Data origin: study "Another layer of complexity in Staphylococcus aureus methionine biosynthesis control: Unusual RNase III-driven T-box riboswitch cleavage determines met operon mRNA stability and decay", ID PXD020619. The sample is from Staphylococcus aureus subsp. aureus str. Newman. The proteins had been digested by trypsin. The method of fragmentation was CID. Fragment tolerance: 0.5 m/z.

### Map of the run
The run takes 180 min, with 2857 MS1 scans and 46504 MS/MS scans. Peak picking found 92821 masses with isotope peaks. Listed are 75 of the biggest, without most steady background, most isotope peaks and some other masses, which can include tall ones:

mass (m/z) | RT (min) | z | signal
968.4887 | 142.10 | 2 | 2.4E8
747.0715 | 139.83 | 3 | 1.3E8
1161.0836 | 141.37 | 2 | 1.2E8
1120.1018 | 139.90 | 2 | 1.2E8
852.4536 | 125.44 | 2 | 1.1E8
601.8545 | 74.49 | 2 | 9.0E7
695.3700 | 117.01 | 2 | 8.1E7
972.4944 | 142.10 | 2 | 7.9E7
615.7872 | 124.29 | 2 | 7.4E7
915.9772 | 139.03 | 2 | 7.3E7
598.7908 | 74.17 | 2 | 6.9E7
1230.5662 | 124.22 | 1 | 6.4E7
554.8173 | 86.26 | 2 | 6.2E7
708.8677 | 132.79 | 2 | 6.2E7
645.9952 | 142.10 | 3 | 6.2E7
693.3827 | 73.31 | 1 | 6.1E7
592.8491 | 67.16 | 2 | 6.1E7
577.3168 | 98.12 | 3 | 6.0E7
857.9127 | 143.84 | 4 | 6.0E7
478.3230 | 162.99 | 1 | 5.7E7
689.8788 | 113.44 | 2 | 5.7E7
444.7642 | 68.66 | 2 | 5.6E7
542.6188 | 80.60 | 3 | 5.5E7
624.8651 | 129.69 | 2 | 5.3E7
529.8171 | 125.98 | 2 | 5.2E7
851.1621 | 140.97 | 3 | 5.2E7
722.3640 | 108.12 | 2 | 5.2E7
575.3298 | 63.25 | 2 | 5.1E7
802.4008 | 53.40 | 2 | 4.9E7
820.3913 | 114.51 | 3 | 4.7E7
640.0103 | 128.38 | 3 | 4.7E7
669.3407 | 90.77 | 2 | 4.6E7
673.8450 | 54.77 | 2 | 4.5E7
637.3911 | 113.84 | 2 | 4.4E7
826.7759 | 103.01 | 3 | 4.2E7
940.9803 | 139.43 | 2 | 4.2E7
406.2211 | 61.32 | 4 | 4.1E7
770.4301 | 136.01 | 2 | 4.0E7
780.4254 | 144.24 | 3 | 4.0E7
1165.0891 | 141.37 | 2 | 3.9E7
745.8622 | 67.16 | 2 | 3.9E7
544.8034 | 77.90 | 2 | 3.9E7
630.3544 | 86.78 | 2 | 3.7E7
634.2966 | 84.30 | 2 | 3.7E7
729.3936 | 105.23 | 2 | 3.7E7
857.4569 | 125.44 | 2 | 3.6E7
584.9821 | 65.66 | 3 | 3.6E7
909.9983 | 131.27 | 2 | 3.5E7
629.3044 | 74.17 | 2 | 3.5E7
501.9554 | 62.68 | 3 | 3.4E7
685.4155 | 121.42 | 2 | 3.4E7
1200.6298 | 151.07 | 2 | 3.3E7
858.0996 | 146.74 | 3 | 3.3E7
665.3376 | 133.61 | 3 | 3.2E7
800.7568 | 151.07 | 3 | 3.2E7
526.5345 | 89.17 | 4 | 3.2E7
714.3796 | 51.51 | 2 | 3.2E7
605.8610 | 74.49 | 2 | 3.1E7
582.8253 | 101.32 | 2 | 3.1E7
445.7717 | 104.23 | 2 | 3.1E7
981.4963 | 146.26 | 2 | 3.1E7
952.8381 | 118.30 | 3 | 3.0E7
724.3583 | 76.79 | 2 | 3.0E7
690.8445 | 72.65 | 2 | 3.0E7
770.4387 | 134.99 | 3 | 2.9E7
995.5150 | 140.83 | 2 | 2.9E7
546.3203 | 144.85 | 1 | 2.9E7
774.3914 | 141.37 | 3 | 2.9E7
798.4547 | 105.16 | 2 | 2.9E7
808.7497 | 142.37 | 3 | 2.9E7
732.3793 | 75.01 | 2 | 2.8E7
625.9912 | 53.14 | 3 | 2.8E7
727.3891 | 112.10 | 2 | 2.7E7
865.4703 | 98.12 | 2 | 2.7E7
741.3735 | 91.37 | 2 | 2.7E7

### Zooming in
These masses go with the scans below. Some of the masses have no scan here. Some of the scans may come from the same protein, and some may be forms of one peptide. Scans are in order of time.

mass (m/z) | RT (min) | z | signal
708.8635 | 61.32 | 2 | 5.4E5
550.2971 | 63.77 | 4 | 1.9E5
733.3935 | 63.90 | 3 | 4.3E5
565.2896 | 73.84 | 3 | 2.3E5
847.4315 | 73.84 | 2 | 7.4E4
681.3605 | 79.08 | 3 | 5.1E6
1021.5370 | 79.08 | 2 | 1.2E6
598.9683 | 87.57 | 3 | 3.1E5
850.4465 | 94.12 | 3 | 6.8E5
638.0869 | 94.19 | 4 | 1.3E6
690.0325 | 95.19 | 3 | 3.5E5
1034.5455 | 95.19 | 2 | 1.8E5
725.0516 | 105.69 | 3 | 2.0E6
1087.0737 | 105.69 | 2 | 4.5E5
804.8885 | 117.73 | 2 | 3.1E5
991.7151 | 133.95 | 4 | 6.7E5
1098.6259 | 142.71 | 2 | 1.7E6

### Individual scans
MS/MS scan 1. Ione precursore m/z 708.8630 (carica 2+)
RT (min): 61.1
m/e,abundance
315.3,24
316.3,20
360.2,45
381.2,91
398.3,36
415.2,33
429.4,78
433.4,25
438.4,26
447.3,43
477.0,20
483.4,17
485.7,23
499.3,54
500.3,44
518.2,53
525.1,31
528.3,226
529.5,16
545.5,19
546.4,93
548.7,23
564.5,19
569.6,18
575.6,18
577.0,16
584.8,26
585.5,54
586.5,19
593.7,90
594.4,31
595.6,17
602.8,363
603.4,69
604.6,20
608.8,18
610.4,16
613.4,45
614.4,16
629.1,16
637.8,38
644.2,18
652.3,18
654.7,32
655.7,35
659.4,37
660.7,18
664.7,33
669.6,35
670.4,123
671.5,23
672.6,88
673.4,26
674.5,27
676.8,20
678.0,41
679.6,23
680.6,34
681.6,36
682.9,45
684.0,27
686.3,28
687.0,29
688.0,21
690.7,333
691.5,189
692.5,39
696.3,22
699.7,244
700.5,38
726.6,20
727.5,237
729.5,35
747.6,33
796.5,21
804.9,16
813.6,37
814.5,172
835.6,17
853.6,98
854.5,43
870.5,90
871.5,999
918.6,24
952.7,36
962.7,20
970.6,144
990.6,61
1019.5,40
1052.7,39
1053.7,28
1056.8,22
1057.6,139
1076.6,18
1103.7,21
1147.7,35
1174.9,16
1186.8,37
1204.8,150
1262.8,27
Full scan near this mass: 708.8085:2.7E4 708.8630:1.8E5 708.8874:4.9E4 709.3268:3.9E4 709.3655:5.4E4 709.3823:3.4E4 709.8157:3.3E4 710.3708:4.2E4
Putative peptide: VIFSVGSGGNTGADK(+8) (confidence 0.99)
From: Uncharacterized protein (NWMN_2048, A0A0H3KI18)
Ion assignments: 398.3 -> y4 | 613.4 -> y6 | 670.4 -> y7 | 727.5 -> y8 | 814.5 -> y9 | 871.5 -> y10 | 970.6 -> y11 | 1057.6 -> y12 | 1204.8 -> y13 | 602.8 -> y13++ | 447.3 -> b4 | 546.4 -> b5 | 603.4 -> b6 | 747.6 -> b8 | 918.6 -> b10 | 1076.6 -> b12 | 1147.7 -> b13 | 1262.8 -> b14 | 796.5 -> y9-H2O | 853.6 -> y10-H2O | 429.4 -> b4-H2O | 528.3 -> b5-H2O | 585.5 -> b6-H2O | 672.6 -> b7-H2O | 729.5 -> b8-H2O | 529.5 -> b5-H2O isotope | 586.5 -> b6-H2O isotope | 604.6 -> b6 isotope | 614.4 -> y6 isotope | 671.5 -> y7 isotope | 673.4 -> b7-H2O isotope

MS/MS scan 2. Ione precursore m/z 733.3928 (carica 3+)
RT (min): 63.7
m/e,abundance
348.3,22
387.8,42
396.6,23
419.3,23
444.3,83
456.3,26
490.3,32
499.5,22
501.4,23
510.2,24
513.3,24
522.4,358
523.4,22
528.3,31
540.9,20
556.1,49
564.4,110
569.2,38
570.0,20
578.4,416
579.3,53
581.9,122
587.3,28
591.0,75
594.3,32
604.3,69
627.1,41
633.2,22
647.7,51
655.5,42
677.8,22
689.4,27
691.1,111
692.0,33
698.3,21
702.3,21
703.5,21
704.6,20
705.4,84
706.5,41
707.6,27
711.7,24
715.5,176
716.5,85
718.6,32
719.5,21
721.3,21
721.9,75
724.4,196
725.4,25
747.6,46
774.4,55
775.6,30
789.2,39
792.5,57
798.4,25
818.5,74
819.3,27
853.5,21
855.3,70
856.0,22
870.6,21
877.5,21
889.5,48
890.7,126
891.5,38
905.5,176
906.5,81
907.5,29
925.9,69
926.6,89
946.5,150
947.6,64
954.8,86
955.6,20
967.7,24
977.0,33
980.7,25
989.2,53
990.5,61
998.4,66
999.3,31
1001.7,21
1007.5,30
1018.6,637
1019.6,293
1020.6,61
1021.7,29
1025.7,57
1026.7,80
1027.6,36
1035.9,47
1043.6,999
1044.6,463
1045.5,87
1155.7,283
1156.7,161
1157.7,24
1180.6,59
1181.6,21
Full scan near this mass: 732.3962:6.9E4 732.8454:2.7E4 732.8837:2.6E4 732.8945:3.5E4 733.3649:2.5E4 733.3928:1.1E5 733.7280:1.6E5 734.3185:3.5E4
Putative peptide: RSGLNYTILHPGALTNAAGSGK (confidence 0.99)
From: Uncharacterized protein (NWMN_2048, A0A0H3KI18)
Ion assignments: 348.3 -> y4 | 419.3 -> y5 | 490.3 -> y6 | 604.3 -> y7 | 705.4 -> y8 | 818.5 -> y9 | 889.5 -> y10 | 946.5 -> y11 | 1043.6 -> y12 | 522.4 -> y12++ | 1180.6 -> y13 | 528.3 -> b5 | 792.5 -> b7 | 905.5 -> b8 | 1018.6 -> b9 | 1155.7 -> b10 | 578.4 -> b10++ | 691.1 -> b13++ | 890.7 -> b17++ | 954.8 -> b19++ | 581.9 -> y13-H2O++ | 774.4 -> b7-H2O | 706.5 -> y8 isotope | 819.3 -> y9 isotope | 906.5 -> b8 isotope | 947.6 -> y11 isotope | 1019.6 -> b9 isotope | 1044.6 -> y12 isotope | 1156.7 -> b10 isotope | 1181.6 -> y13 isotope

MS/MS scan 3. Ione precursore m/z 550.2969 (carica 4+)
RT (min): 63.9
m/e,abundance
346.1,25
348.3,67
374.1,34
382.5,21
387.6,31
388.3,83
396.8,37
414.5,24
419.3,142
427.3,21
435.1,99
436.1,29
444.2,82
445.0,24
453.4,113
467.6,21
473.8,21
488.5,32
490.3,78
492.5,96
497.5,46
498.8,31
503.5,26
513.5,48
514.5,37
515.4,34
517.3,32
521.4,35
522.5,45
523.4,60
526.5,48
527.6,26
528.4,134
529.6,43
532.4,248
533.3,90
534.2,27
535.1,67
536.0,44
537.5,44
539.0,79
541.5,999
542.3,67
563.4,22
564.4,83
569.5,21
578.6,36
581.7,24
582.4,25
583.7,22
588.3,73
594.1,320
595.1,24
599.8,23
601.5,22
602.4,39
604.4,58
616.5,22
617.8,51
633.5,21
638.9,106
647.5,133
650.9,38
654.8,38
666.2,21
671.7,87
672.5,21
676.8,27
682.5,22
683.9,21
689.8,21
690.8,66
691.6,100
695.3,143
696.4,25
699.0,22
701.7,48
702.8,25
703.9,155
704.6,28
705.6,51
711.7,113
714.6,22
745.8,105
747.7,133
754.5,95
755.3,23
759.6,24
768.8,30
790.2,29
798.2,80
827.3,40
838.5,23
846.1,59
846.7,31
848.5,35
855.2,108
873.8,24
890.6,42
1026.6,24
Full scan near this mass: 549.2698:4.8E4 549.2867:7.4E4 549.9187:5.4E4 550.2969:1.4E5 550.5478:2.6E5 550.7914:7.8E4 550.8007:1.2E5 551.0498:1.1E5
Same neutral mass as scan 2, in a different charge state and at about the same time. Shared peaks include that scan's b5, y4, y5, y6 and y7.
Putative peptide: RSGLNYTILHPGALTNAAGSGK (confidence 0.99)
From: Uncharacterized protein (NWMN_2048, A0A0H3KI18)
Ion assignments: 348.3 -> y4 | 419.3 -> y5 | 490.3 -> y6 | 604.4 -> y7 | 647.5 -> y14++ | 703.9 -> y15++ | 754.5 -> y16++ | 528.4 -> b5 | 453.4 -> b8++ | 747.7 -> b14++ | 798.2 -> b15++ | 855.2 -> b16++ | 594.1 -> b17+++

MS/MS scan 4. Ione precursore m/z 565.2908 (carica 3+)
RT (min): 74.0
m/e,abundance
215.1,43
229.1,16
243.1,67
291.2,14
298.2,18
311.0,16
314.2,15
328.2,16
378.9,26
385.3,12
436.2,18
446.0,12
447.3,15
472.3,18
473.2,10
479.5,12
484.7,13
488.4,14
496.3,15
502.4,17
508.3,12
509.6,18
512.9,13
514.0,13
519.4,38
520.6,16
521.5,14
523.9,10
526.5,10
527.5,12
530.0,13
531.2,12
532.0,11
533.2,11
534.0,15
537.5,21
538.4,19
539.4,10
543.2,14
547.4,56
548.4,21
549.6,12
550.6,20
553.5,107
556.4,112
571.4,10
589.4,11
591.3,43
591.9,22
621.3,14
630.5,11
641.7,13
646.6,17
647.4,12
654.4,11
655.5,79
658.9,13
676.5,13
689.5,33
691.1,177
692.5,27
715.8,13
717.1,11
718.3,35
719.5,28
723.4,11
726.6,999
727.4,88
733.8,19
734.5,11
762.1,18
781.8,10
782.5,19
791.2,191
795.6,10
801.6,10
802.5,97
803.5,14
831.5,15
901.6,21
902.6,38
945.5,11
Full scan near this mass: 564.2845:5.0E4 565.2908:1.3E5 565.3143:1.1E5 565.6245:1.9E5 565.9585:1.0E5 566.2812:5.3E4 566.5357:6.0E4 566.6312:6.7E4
Putative peptide: IEAAQYFDGKGEIPR (confidence 0.99)
From: Uncharacterized protein (NWMN_2048, A0A0H3KI18)
Ion assignments: 378.9 -> y7++ | 691.1 -> y12++ | 726.6 -> y13++ | 791.2 -> y14++ | 243.1 -> b2 | 553.5 -> b10-H2O++ | 215.1 -> a2

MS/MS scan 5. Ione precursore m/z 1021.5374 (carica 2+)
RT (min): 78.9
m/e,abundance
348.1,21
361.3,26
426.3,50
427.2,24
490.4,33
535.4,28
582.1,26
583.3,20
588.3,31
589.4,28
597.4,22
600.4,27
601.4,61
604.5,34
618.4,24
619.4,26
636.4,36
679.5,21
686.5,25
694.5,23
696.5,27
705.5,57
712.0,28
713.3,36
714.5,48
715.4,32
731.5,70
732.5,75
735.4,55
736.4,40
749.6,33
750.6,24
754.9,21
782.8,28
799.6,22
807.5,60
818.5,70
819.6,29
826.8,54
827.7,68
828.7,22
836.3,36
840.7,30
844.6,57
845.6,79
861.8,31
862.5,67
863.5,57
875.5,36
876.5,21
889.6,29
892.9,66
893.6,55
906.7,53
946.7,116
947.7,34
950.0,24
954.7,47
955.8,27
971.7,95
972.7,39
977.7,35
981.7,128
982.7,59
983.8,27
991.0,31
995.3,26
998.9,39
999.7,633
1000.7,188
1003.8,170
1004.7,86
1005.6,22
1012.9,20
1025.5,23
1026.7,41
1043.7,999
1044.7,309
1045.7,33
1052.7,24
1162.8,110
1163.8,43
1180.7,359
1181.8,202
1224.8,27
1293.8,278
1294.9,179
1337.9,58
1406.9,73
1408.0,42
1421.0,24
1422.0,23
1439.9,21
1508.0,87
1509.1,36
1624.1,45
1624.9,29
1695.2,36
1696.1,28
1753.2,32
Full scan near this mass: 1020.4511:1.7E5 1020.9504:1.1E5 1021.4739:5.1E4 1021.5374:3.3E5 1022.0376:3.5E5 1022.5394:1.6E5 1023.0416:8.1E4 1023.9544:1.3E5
Against scan 2, this peptide measures about 156.10 Da lighter. Shared peaks include scan 2's y6, y7, y8, y10, y11, y12 and y13. Moved by the same mass: that scan's b7 to 636.4 (b6 here), b8 to 749.6 (b7 here), b9 to 862.5 (b8 here), b10 to 999.7 (b9 here).
Putative peptide: SGLNYTILHPGALTNAAGSGK (confidence 0.99)
From: Uncharacterized protein (NWMN_2048, A0A0H3KI18)
Ion assignments: 490.4 -> y6 | 604.5 -> y7 | 705.5 -> y8 | 889.6 -> y10 | 946.7 -> y11 | 1043.7 -> y12 | 1180.7 -> y13 | 1293.8 -> y14 | 1406.9 -> y15 | 1508.0 -> y16 | 535.4 -> b5 | 636.4 -> b6 | 749.6 -> b7 | 862.5 -> b8 | 999.7 -> b9 | 1224.8 -> b12 | 1337.9 -> b13 | 1026.7 -> y12-NH3 | 1162.8 -> y13-H2O | 618.4 -> b6-H2O | 619.4 -> b6-NH3 | 731.5 -> b7-H2O | 732.5 -> b7-NH3 | 844.6 -> b8-H2O | 845.6 -> b8-NH3 | 981.7 -> b9-H2O | 971.7 -> a9 | 947.7 -> y11 isotope | 1000.7 -> b9 isotope | 1044.7 -> y12 isotope | 1163.8 -> y13-H2O isotope | 1181.8 -> y13 isotope | 1294.9 -> y14 isotope | 1408.0 -> y15 isotope | 1509.1 -> y16 isotope

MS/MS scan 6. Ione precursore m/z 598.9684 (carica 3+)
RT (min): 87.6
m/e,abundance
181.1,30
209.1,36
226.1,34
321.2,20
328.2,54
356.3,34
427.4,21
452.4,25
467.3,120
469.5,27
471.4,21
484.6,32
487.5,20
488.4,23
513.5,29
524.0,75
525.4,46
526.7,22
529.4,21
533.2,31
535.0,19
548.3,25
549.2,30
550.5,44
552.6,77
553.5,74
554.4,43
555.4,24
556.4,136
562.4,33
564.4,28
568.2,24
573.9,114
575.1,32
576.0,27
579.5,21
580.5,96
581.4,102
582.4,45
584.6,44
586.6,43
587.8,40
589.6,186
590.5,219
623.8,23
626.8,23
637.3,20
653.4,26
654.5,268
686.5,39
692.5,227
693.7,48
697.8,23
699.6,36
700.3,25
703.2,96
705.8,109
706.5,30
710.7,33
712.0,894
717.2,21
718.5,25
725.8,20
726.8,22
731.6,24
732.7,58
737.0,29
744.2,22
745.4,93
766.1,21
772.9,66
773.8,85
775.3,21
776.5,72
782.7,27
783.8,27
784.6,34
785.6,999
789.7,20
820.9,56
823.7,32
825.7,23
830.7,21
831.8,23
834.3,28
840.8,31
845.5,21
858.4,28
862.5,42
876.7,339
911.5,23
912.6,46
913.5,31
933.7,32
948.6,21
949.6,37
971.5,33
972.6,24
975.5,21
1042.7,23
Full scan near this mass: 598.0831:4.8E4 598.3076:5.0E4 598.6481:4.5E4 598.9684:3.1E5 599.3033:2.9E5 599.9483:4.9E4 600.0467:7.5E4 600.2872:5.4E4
Putative peptide: (+26)-QAFDDSGDLKPYTIAK (confidence 0.70) / other (confidence 0.30)
From: Uncharacterized protein (NWMN_2048, A0A0H3KI18), if the peptide is right
Ion assignments: 692.5 -> y6 | 933.7 -> y8 | 467.3 -> y8++ | 654.5 -> y12++ | 712.0 -> y13++ | 785.6 -> y14++ | 226.1 -> b2 | 862.5 -> b8 | 975.5 -> b9 | 703.2 -> y13-H2O++ | 693.7 -> y6 isotope

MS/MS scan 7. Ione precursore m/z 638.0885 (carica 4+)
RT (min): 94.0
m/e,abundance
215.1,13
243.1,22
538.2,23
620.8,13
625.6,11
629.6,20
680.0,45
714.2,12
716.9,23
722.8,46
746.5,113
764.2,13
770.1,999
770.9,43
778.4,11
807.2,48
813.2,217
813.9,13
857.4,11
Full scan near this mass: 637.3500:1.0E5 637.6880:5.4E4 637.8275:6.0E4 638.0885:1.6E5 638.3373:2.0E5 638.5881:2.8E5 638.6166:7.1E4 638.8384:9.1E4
Putative peptide: IEAAQYFDGKGEIPREDVATVLK (confidence 0.99)
From: Uncharacterized protein (NWMN_2048, A0A0H3KI18)
Ion assignments: 538.2 -> y15+++ | 680.0 -> y18+++ | 746.5 -> y20+++ | 770.1 -> y21+++ | 813.2 -> y22+++ | 243.1 -> b2

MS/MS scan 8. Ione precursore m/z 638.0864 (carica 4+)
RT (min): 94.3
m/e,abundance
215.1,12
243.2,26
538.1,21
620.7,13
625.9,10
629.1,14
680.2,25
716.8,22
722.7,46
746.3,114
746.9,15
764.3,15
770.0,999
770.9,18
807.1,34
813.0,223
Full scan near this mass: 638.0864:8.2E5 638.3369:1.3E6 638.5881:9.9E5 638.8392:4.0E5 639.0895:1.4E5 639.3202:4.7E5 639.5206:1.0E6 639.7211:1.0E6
The same precursor as scan 7 and at about the same time. The peaks in common include that scan's b2, y15+++, y20+++, y21+++ and y22+++.
Putative peptide: IEAAQYFDGKGEIPREDVATVLK (confidence 0.90)
From: Uncharacterized protein (NWMN_2048, A0A0H3KI18)
Ion assignments: 538.1 -> y15+++ | 722.7 -> y19+++ | 746.3 -> y20+++ | 770.0 -> y21+++ | 813.0 -> y22+++ | 243.2 -> b2

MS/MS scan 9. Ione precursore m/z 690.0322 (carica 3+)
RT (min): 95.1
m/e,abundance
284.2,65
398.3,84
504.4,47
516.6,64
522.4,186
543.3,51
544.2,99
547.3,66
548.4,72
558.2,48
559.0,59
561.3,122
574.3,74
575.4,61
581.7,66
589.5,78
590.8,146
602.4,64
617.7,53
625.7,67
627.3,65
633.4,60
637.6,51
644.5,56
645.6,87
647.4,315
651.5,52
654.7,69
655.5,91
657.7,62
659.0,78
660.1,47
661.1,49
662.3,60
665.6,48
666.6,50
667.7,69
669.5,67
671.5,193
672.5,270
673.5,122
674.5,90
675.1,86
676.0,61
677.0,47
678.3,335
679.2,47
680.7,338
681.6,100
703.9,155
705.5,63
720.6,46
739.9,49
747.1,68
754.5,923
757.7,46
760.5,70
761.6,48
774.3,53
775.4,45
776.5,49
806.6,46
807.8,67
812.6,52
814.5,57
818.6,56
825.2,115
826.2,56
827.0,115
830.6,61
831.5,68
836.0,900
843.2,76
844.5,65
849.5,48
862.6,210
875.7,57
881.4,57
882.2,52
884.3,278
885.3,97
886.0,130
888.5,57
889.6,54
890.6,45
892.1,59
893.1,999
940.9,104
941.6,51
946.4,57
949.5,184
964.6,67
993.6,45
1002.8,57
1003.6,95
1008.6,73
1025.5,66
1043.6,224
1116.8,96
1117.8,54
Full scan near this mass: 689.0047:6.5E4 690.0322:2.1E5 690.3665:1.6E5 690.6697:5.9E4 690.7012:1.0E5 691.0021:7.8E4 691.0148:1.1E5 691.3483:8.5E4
Compared with scan 5, the neutral mass is about 26.01 Da heavier. Recurring here: scan 5's y8 and y12. Shifted by that mass: scan 5's b5 to 561.3, b6 to 662.3, b8 to 888.5.
Putative peptide: (+26)-SGLNYTILHPGALTNAAGSGK (confidence 0.80) / other (confidence 0.20)
From: Uncharacterized protein (NWMN_2048, A0A0H3KI18), if the peptide is right
Ion assignments: 705.5 -> y8 | 1043.6 -> y12 | 522.4 -> y12++ | 647.4 -> y14++ | 703.9 -> y15++ | 754.5 -> y16++ | 836.0 -> y17++ | 893.1 -> y18++ | 949.5 -> y19++ | 284.2 -> b3 | 398.3 -> b4 | 561.3 -> b5 | 662.3 -> b6 | 888.5 -> b8 | 827.0 -> y17-H2O++ | 544.2 -> b5-NH3

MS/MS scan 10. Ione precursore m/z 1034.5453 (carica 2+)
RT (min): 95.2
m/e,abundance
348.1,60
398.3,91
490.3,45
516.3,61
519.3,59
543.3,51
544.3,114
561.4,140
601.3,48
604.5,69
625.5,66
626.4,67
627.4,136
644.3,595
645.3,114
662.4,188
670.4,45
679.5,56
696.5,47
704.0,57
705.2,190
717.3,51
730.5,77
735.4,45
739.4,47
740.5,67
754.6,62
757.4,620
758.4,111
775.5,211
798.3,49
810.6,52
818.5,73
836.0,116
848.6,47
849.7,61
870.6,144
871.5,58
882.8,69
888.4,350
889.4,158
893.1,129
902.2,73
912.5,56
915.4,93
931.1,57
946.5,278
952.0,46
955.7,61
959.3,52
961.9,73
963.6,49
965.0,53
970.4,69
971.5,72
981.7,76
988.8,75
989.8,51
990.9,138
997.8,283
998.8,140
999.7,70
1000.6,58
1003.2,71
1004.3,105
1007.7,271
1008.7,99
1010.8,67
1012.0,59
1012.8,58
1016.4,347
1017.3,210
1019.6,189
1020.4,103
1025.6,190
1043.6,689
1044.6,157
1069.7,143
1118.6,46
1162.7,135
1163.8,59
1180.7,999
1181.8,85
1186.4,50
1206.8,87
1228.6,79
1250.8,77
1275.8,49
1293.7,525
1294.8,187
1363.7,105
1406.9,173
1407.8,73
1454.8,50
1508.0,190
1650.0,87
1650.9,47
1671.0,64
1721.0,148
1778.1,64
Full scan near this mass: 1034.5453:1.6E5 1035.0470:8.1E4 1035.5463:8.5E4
Against scan 5, the neutral mass is about 26.02 Da heavier. Shared peaks include that scan's y6, y7, y11, y12, y13, y14, y15 and y16. Shifted by that mass: that scan's b5 to 561.4, b6 to 662.4, b7 to 775.5, b8 to 888.4, b12 to 1250.8.
Putative peptide: (+26)-SGLNYTILHPGALTNAAGSGK (confidence 0.60) / other (confidence 0.40)
From: Uncharacterized protein (NWMN_2048, A0A0H3KI18), if the peptide is right
Ion assignments: 348.1 -> y4 | 490.3 -> y6 | 604.5 -> y7 | 818.5 -> y9 | 946.5 -> y11 | 1043.6 -> y12 | 1180.7 -> y13 | 1293.7 -> y14 | 1406.9 -> y15 | 704.0 -> y15++ | 1508.0 -> y16 | 754.6 -> y16++ | 1671.0 -> y17 | 836.0 -> y17++ | 893.1 -> y18++ | 398.3 -> b4 | 561.4 -> b5 | 662.4 -> b6 | 775.5 -> b7 | 888.4 -> b8 | 1250.8 -> b12 | 1363.7 -> b13 | 1650.0 -> b16 | 1721.0 -> b17 | 1275.8 -> y14-H2O | 543.3 -> b5-H2O | 544.3 -> b5-NH3 | 644.3 -> b6-H2O | 757.4 -> b7-H2O | 870.6 -> b8-H2O | 1007.7 -> b9-H2O | 1162.7 -> b11-NH3 or y13-H2O | 889.4 -> b8 isotope | 1008.7 -> b9-H2O isotope | 1044.6 -> y12 isotope | 1181.8 -> y13 isotope | 1294.8 -> y14 isotope | 1407.8 -> y15 isotope | 1650.9 -> b16 isotope

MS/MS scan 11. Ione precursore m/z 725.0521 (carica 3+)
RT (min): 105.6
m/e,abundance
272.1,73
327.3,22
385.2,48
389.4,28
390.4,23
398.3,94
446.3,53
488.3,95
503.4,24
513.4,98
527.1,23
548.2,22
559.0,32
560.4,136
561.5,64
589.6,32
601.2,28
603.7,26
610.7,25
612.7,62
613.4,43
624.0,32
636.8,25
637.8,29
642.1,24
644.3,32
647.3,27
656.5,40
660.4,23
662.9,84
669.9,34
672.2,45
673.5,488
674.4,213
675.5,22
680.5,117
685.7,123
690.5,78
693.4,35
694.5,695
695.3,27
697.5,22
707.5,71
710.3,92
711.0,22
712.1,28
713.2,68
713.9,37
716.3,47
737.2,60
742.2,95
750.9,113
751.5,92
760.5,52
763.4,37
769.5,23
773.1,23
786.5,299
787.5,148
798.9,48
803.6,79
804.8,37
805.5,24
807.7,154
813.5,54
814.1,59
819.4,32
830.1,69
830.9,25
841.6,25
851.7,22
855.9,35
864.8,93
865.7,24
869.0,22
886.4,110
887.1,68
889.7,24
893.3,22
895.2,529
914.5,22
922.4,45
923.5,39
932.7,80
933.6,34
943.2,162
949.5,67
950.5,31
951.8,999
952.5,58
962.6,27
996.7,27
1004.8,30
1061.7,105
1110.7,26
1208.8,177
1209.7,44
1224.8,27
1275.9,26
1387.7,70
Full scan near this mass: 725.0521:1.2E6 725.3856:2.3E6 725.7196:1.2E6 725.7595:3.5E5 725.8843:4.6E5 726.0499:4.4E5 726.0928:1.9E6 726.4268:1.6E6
Putative peptide: DGVIYTHPINNYILNGITR (confidence 0.99)
From: D-alanine aminotransferase (dat, P63511)
Ion assignments: 389.4 -> y3 | 446.3 -> y4 | 560.4 -> y5 | 673.5 -> y6 | 589.6 -> y10++ | 813.5 -> y14++ | 895.2 -> y15++ | 951.8 -> y16++ | 272.1 -> b3 | 385.2 -> b4 | 548.2 -> b5 | 996.7 -> b9 | 1110.7 -> b10 | 750.9 -> b13++ | 807.7 -> b14++ | 864.8 -> b15++ | 694.5 -> y12++ or b12++ | 786.5 -> y7 or b7 | 886.4 -> y15-H2O++ or y15-NH3++ | 561.5 -> y5 isotope | 674.4 -> y6 isotope

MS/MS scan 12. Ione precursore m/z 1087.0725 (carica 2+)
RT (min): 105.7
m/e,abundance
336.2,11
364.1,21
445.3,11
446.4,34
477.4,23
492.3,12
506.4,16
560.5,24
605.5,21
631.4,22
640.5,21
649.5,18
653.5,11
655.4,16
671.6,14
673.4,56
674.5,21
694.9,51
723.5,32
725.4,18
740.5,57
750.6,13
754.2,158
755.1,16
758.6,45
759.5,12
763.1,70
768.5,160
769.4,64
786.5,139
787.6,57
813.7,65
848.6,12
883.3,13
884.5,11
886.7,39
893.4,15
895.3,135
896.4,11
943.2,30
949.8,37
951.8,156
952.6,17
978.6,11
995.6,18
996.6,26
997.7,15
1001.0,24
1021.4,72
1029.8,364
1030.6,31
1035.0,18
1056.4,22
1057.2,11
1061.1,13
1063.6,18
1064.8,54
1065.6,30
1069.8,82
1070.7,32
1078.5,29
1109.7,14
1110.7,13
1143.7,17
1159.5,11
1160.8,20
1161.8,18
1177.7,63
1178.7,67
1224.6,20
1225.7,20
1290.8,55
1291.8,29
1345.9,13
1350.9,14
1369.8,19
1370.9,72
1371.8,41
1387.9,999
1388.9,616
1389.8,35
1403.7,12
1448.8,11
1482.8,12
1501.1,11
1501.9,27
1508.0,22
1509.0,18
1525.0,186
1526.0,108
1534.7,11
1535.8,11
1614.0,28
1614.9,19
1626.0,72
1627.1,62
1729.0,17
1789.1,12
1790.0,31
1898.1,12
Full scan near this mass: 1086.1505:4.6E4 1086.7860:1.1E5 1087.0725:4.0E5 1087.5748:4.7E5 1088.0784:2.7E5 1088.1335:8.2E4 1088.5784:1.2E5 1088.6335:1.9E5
The same neutral mass as scan 11, in a different charge state and at about the same time. Recurring here: scan 11's b9, y4, y5, y6, y14++, y15++ and y16++.
Putative peptide: DGVIYTHPINNYILNGITR (confidence 0.99)
From: D-alanine aminotransferase (dat, P63511)
Ion assignments: 446.4 -> y4 | 560.5 -> y5 | 673.4 -> y6 | 1177.7 -> y10 | 1290.8 -> y11 | 1387.9 -> y12 | 1525.0 -> y13 | 763.1 -> y13++ | 1626.0 -> y14 | 813.7 -> y14++ | 895.3 -> y15++ | 951.8 -> y16++ | 1029.8 -> y18++ | 996.6 -> b9 | 1224.6 -> b11 | 1614.0 -> b14 | 1898.1 -> b17 | 1508.0 -> y13-NH3 | 754.2 -> y13-H2O++ | 631.4 -> b6-H2O | 768.5 -> b7-H2O | 758.6 -> a7 | 786.5 -> b7 or y7 | 674.5 -> y6 isotope | 769.4 -> b7-H2O isotope | 997.7 -> b9 isotope | 1291.8 -> y11 isotope | 1388.9 -> y12 isotope | 1509.0 -> y13-NH3 isotope | 1526.0 -> y13 isotope | 1614.9 -> b14 isotope | 1627.1 -> y14 isotope

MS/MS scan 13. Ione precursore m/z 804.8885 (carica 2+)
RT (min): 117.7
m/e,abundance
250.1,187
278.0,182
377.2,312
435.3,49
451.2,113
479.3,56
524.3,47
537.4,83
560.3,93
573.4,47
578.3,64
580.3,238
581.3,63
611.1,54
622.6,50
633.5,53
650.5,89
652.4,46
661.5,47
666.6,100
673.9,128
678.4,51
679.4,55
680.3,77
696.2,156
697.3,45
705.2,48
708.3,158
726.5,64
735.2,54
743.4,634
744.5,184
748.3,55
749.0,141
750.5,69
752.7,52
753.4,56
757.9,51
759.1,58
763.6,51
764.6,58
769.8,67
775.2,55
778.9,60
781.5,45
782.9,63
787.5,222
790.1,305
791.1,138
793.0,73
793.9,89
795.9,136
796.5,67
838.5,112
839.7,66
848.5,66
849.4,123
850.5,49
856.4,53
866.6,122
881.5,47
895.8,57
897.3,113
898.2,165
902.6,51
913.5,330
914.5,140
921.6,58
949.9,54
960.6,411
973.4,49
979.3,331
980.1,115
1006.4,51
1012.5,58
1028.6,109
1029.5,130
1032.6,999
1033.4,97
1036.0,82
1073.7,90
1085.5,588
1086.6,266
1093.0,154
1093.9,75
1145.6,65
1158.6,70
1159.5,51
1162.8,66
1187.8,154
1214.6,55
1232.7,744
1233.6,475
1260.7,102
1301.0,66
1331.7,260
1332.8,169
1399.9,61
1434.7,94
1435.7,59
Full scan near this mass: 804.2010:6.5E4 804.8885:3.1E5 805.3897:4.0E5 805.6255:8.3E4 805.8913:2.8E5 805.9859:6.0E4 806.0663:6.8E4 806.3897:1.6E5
Putative peptide: (cam)-GYVFGDGIYEYIR (confidence 0.85) / other (confidence 0.15)
From: D-alanine aminotransferase (dat, P63511)
Ion assignments: 451.2 -> y3 | 580.3 -> y4 | 743.4 -> y5 | 856.4 -> y6 | 913.5 -> y7 | 1028.6 -> y8 | 1085.5 -> y9 | 1232.7 -> y10 | 1331.7 -> y11 | 666.6 -> y11++ | 278.0 -> b2 | 377.2 -> b3 | 524.3 -> b4 | 581.3 -> b5 | 696.2 -> b6 | 753.4 -> b7 | 866.6 -> b8 | 1029.5 -> b9 | 1158.6 -> b10 | 1434.7 -> b12 | 1214.6 -> y10-H2O | 678.4 -> b6-H2O | 848.5 -> b8-H2O | 250.1 -> a2 | 838.5 -> y6-H2O or a8 | 795.9 -> prec-H2O++ | 697.3 -> b6 isotope | 744.5 -> y5 isotope | 914.5 -> y7 isotope | 1086.6 -> y9 isotope | 1159.5 -> b10 isotope | 1233.6 -> y10 isotope | 1332.8 -> y11 isotope | 1435.7 -> b12 isotope

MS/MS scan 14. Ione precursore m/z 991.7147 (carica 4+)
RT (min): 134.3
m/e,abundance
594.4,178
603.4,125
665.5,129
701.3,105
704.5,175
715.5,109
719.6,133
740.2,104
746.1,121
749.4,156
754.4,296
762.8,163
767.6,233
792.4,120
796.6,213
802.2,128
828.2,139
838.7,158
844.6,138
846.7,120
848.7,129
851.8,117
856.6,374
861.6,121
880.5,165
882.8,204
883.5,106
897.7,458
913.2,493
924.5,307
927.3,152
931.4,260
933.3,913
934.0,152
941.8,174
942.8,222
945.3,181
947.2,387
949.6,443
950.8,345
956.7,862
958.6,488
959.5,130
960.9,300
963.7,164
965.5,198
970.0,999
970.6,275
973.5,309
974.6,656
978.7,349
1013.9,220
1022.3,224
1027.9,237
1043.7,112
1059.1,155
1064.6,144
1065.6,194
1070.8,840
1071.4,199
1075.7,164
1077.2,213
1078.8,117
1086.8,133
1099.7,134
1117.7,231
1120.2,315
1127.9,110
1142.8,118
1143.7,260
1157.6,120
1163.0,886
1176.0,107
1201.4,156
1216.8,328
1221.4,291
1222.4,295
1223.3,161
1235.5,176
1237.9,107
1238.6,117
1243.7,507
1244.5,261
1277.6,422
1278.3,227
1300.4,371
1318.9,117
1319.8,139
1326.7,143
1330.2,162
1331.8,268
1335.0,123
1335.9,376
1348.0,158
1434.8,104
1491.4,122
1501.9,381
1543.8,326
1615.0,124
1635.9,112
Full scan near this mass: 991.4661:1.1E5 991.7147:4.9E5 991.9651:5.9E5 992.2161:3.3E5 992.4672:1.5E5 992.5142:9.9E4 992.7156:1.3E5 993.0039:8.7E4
Putative peptide: EIVTSNHFNHQEFQIISGDQDIKDALTQFENETD as its M+1 isotope (confidence 0.80) / other (confidence 0.20)
From: Uncharacterized protein (NWMN_2048, A0A0H3KI18), if the peptide is right
Ion assignments: 754.4 -> y6 | 970.0 -> y17++ | 974.6 -> y25+++ | 792.4 -> b13++ | 856.6 -> b14++ | 913.2 -> b15++ | 1163.0 -> b20++ | 956.7 -> b25+++ | 1070.8 -> b28+++ | 1243.7 -> b32+++ | 1277.6 -> b22++ or b33+++

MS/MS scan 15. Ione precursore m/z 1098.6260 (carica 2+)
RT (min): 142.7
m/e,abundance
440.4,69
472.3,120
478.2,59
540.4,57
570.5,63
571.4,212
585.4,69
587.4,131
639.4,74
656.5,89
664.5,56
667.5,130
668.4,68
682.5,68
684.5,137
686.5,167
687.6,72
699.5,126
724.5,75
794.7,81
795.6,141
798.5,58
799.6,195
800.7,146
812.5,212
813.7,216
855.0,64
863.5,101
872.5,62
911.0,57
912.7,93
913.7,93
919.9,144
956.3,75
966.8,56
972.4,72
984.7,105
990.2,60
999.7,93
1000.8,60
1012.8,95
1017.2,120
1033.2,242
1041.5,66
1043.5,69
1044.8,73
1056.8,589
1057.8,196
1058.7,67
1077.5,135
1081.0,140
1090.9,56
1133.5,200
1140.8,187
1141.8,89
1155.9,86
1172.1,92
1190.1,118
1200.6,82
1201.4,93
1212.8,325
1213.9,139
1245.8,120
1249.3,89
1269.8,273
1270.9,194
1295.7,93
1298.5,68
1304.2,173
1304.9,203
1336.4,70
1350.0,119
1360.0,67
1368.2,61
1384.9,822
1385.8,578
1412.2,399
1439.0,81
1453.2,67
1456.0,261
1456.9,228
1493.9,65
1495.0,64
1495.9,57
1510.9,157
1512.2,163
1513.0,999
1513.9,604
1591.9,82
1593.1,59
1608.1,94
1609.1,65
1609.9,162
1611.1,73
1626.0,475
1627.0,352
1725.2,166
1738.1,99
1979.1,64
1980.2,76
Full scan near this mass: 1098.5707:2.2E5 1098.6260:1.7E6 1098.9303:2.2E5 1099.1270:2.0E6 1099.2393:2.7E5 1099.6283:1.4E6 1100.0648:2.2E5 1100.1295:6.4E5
Putative peptide: MNILVIGAN(deam)GGVGSLLVQQLAK (confidence 0.95)
From: Uncharacterized protein (NWMN_2048, A0A0H3KI18)
Ion assignments: 587.4 -> y5 | 686.5 -> y6 | 799.6 -> y7 | 912.7 -> y8 | 999.7 -> y9 | 1056.8 -> y10 | 1155.9 -> y11 | 1212.8 -> y12 | 1269.8 -> y13 | 1384.9 -> y14 | 1456.0 -> y15 | 1513.0 -> y16 | 1626.0 -> y17 | 813.7 -> y17++ | 1725.2 -> y18 | 1033.2 -> y21++ | 472.3 -> b4 | 571.4 -> b5 | 684.5 -> b6 | 812.5 -> b8 | 984.7 -> b10 | 1041.5 -> b11 | 1140.8 -> b12 | 1510.9 -> b16 | 1609.9 -> b17 | 1738.1 -> b18 | 1979.1 -> b20 | 570.5 -> y5-NH3 | 1608.1 -> y17-H2O | 667.5 -> b6-NH3 | 724.5 -> b7-NH3 | 795.6 -> b8-NH3 | 1493.9 -> b16-NH3 | 656.5 -> a6 | 668.4 -> b6-NH3 isotope | 687.6 -> y6 isotope | 1000.8 -> y9 isotope | 1057.8 -> y10 isotope | 1141.8 -> b12 isotope | 1213.9 -> y12 isotope | 1270.9 -> y13 isotope | 1385.8 -> y14 isotope | 1456.9 -> y15 isotope | 1513.9 -> y16 isotope | 1611.1 -> b17 isotope | 1627.0 -> y17 isotope | 1980.2 -> b20 isotope

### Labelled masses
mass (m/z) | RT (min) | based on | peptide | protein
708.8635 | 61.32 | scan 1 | VIFSVGSGGNTGADK(+8) | Uncharacterized protein (A0A0H3KI18)
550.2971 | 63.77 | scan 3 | RSGLNYTILHPGALTNAAGSGK | Uncharacterized protein (A0A0H3KI18)
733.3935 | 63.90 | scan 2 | RSGLNYTILHPGALTNAAGSGK | Uncharacterized protein (A0A0H3KI18)
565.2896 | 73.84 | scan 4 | IEAAQYFDGKGEIPR | Uncharacterized protein (A0A0H3KI18)
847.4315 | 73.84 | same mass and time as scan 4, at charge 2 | IEAAQYFDGKGEIPR | Uncharacterized protein (A0A0H3KI18)
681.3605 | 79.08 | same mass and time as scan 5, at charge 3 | SGLNYTILHPGALTNAAGSGK | Uncharacterized protein (A0A0H3KI18)
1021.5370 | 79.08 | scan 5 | SGLNYTILHPGALTNAAGSGK | Uncharacterized protein (A0A0H3KI18)
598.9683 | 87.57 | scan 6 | (+26)-QAFDDSGDLKPYTIAK (uncertain) | Uncharacterized protein (A0A0H3KI18), if the peptide is right
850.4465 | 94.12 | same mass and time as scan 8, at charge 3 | IEAAQYFDGKGEIPREDVATVLK | Uncharacterized protein (A0A0H3KI18)
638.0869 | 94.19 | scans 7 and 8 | IEAAQYFDGKGEIPREDVATVLK | Uncharacterized protein (A0A0H3KI18)
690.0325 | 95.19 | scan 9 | (+26)-SGLNYTILHPGALTNAAGSGK (uncertain) | Uncharacterized protein (A0A0H3KI18), if the peptide is right
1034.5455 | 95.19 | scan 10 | (+26)-SGLNYTILHPGALTNAAGSGK (uncertain) | Uncharacterized protein (A0A0H3KI18), if the peptide is right
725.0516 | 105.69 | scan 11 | DGVIYTHPINNYILNGITR | dat
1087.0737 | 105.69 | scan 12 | DGVIYTHPINNYILNGITR | dat
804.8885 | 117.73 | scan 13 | (cam)-GYVFGDGIYEYIR | dat
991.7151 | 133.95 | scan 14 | EIVTSNHFNHQEFQIISGDQDIKDALTQFENETD as its M+1 isotope (uncertain) | Uncharacterized protein (A0A0H3KI18), if the peptide is right
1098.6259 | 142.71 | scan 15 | MNILVIGAN(deam)GGVGSLLVQQLAK | Uncharacterized protein (A0A0H3KI18)

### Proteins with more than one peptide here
- Scans 1, 2, 3, 4, 5, 7, 8 and 15: 6 peptides of Uncharacterized protein (NWMN_2048, A0A0H3KI18). These scans cover residues 1-22, 70-84 and 143-187 of its 221 residues. Scans 6, 9, 10 and 14 may belong here too.
- Scans 11, 12 and 13: 2 peptides of D-alanine aminotransferase (dat, P63511). These scans cover residues 24-36 and 189-207 of its 282 residues.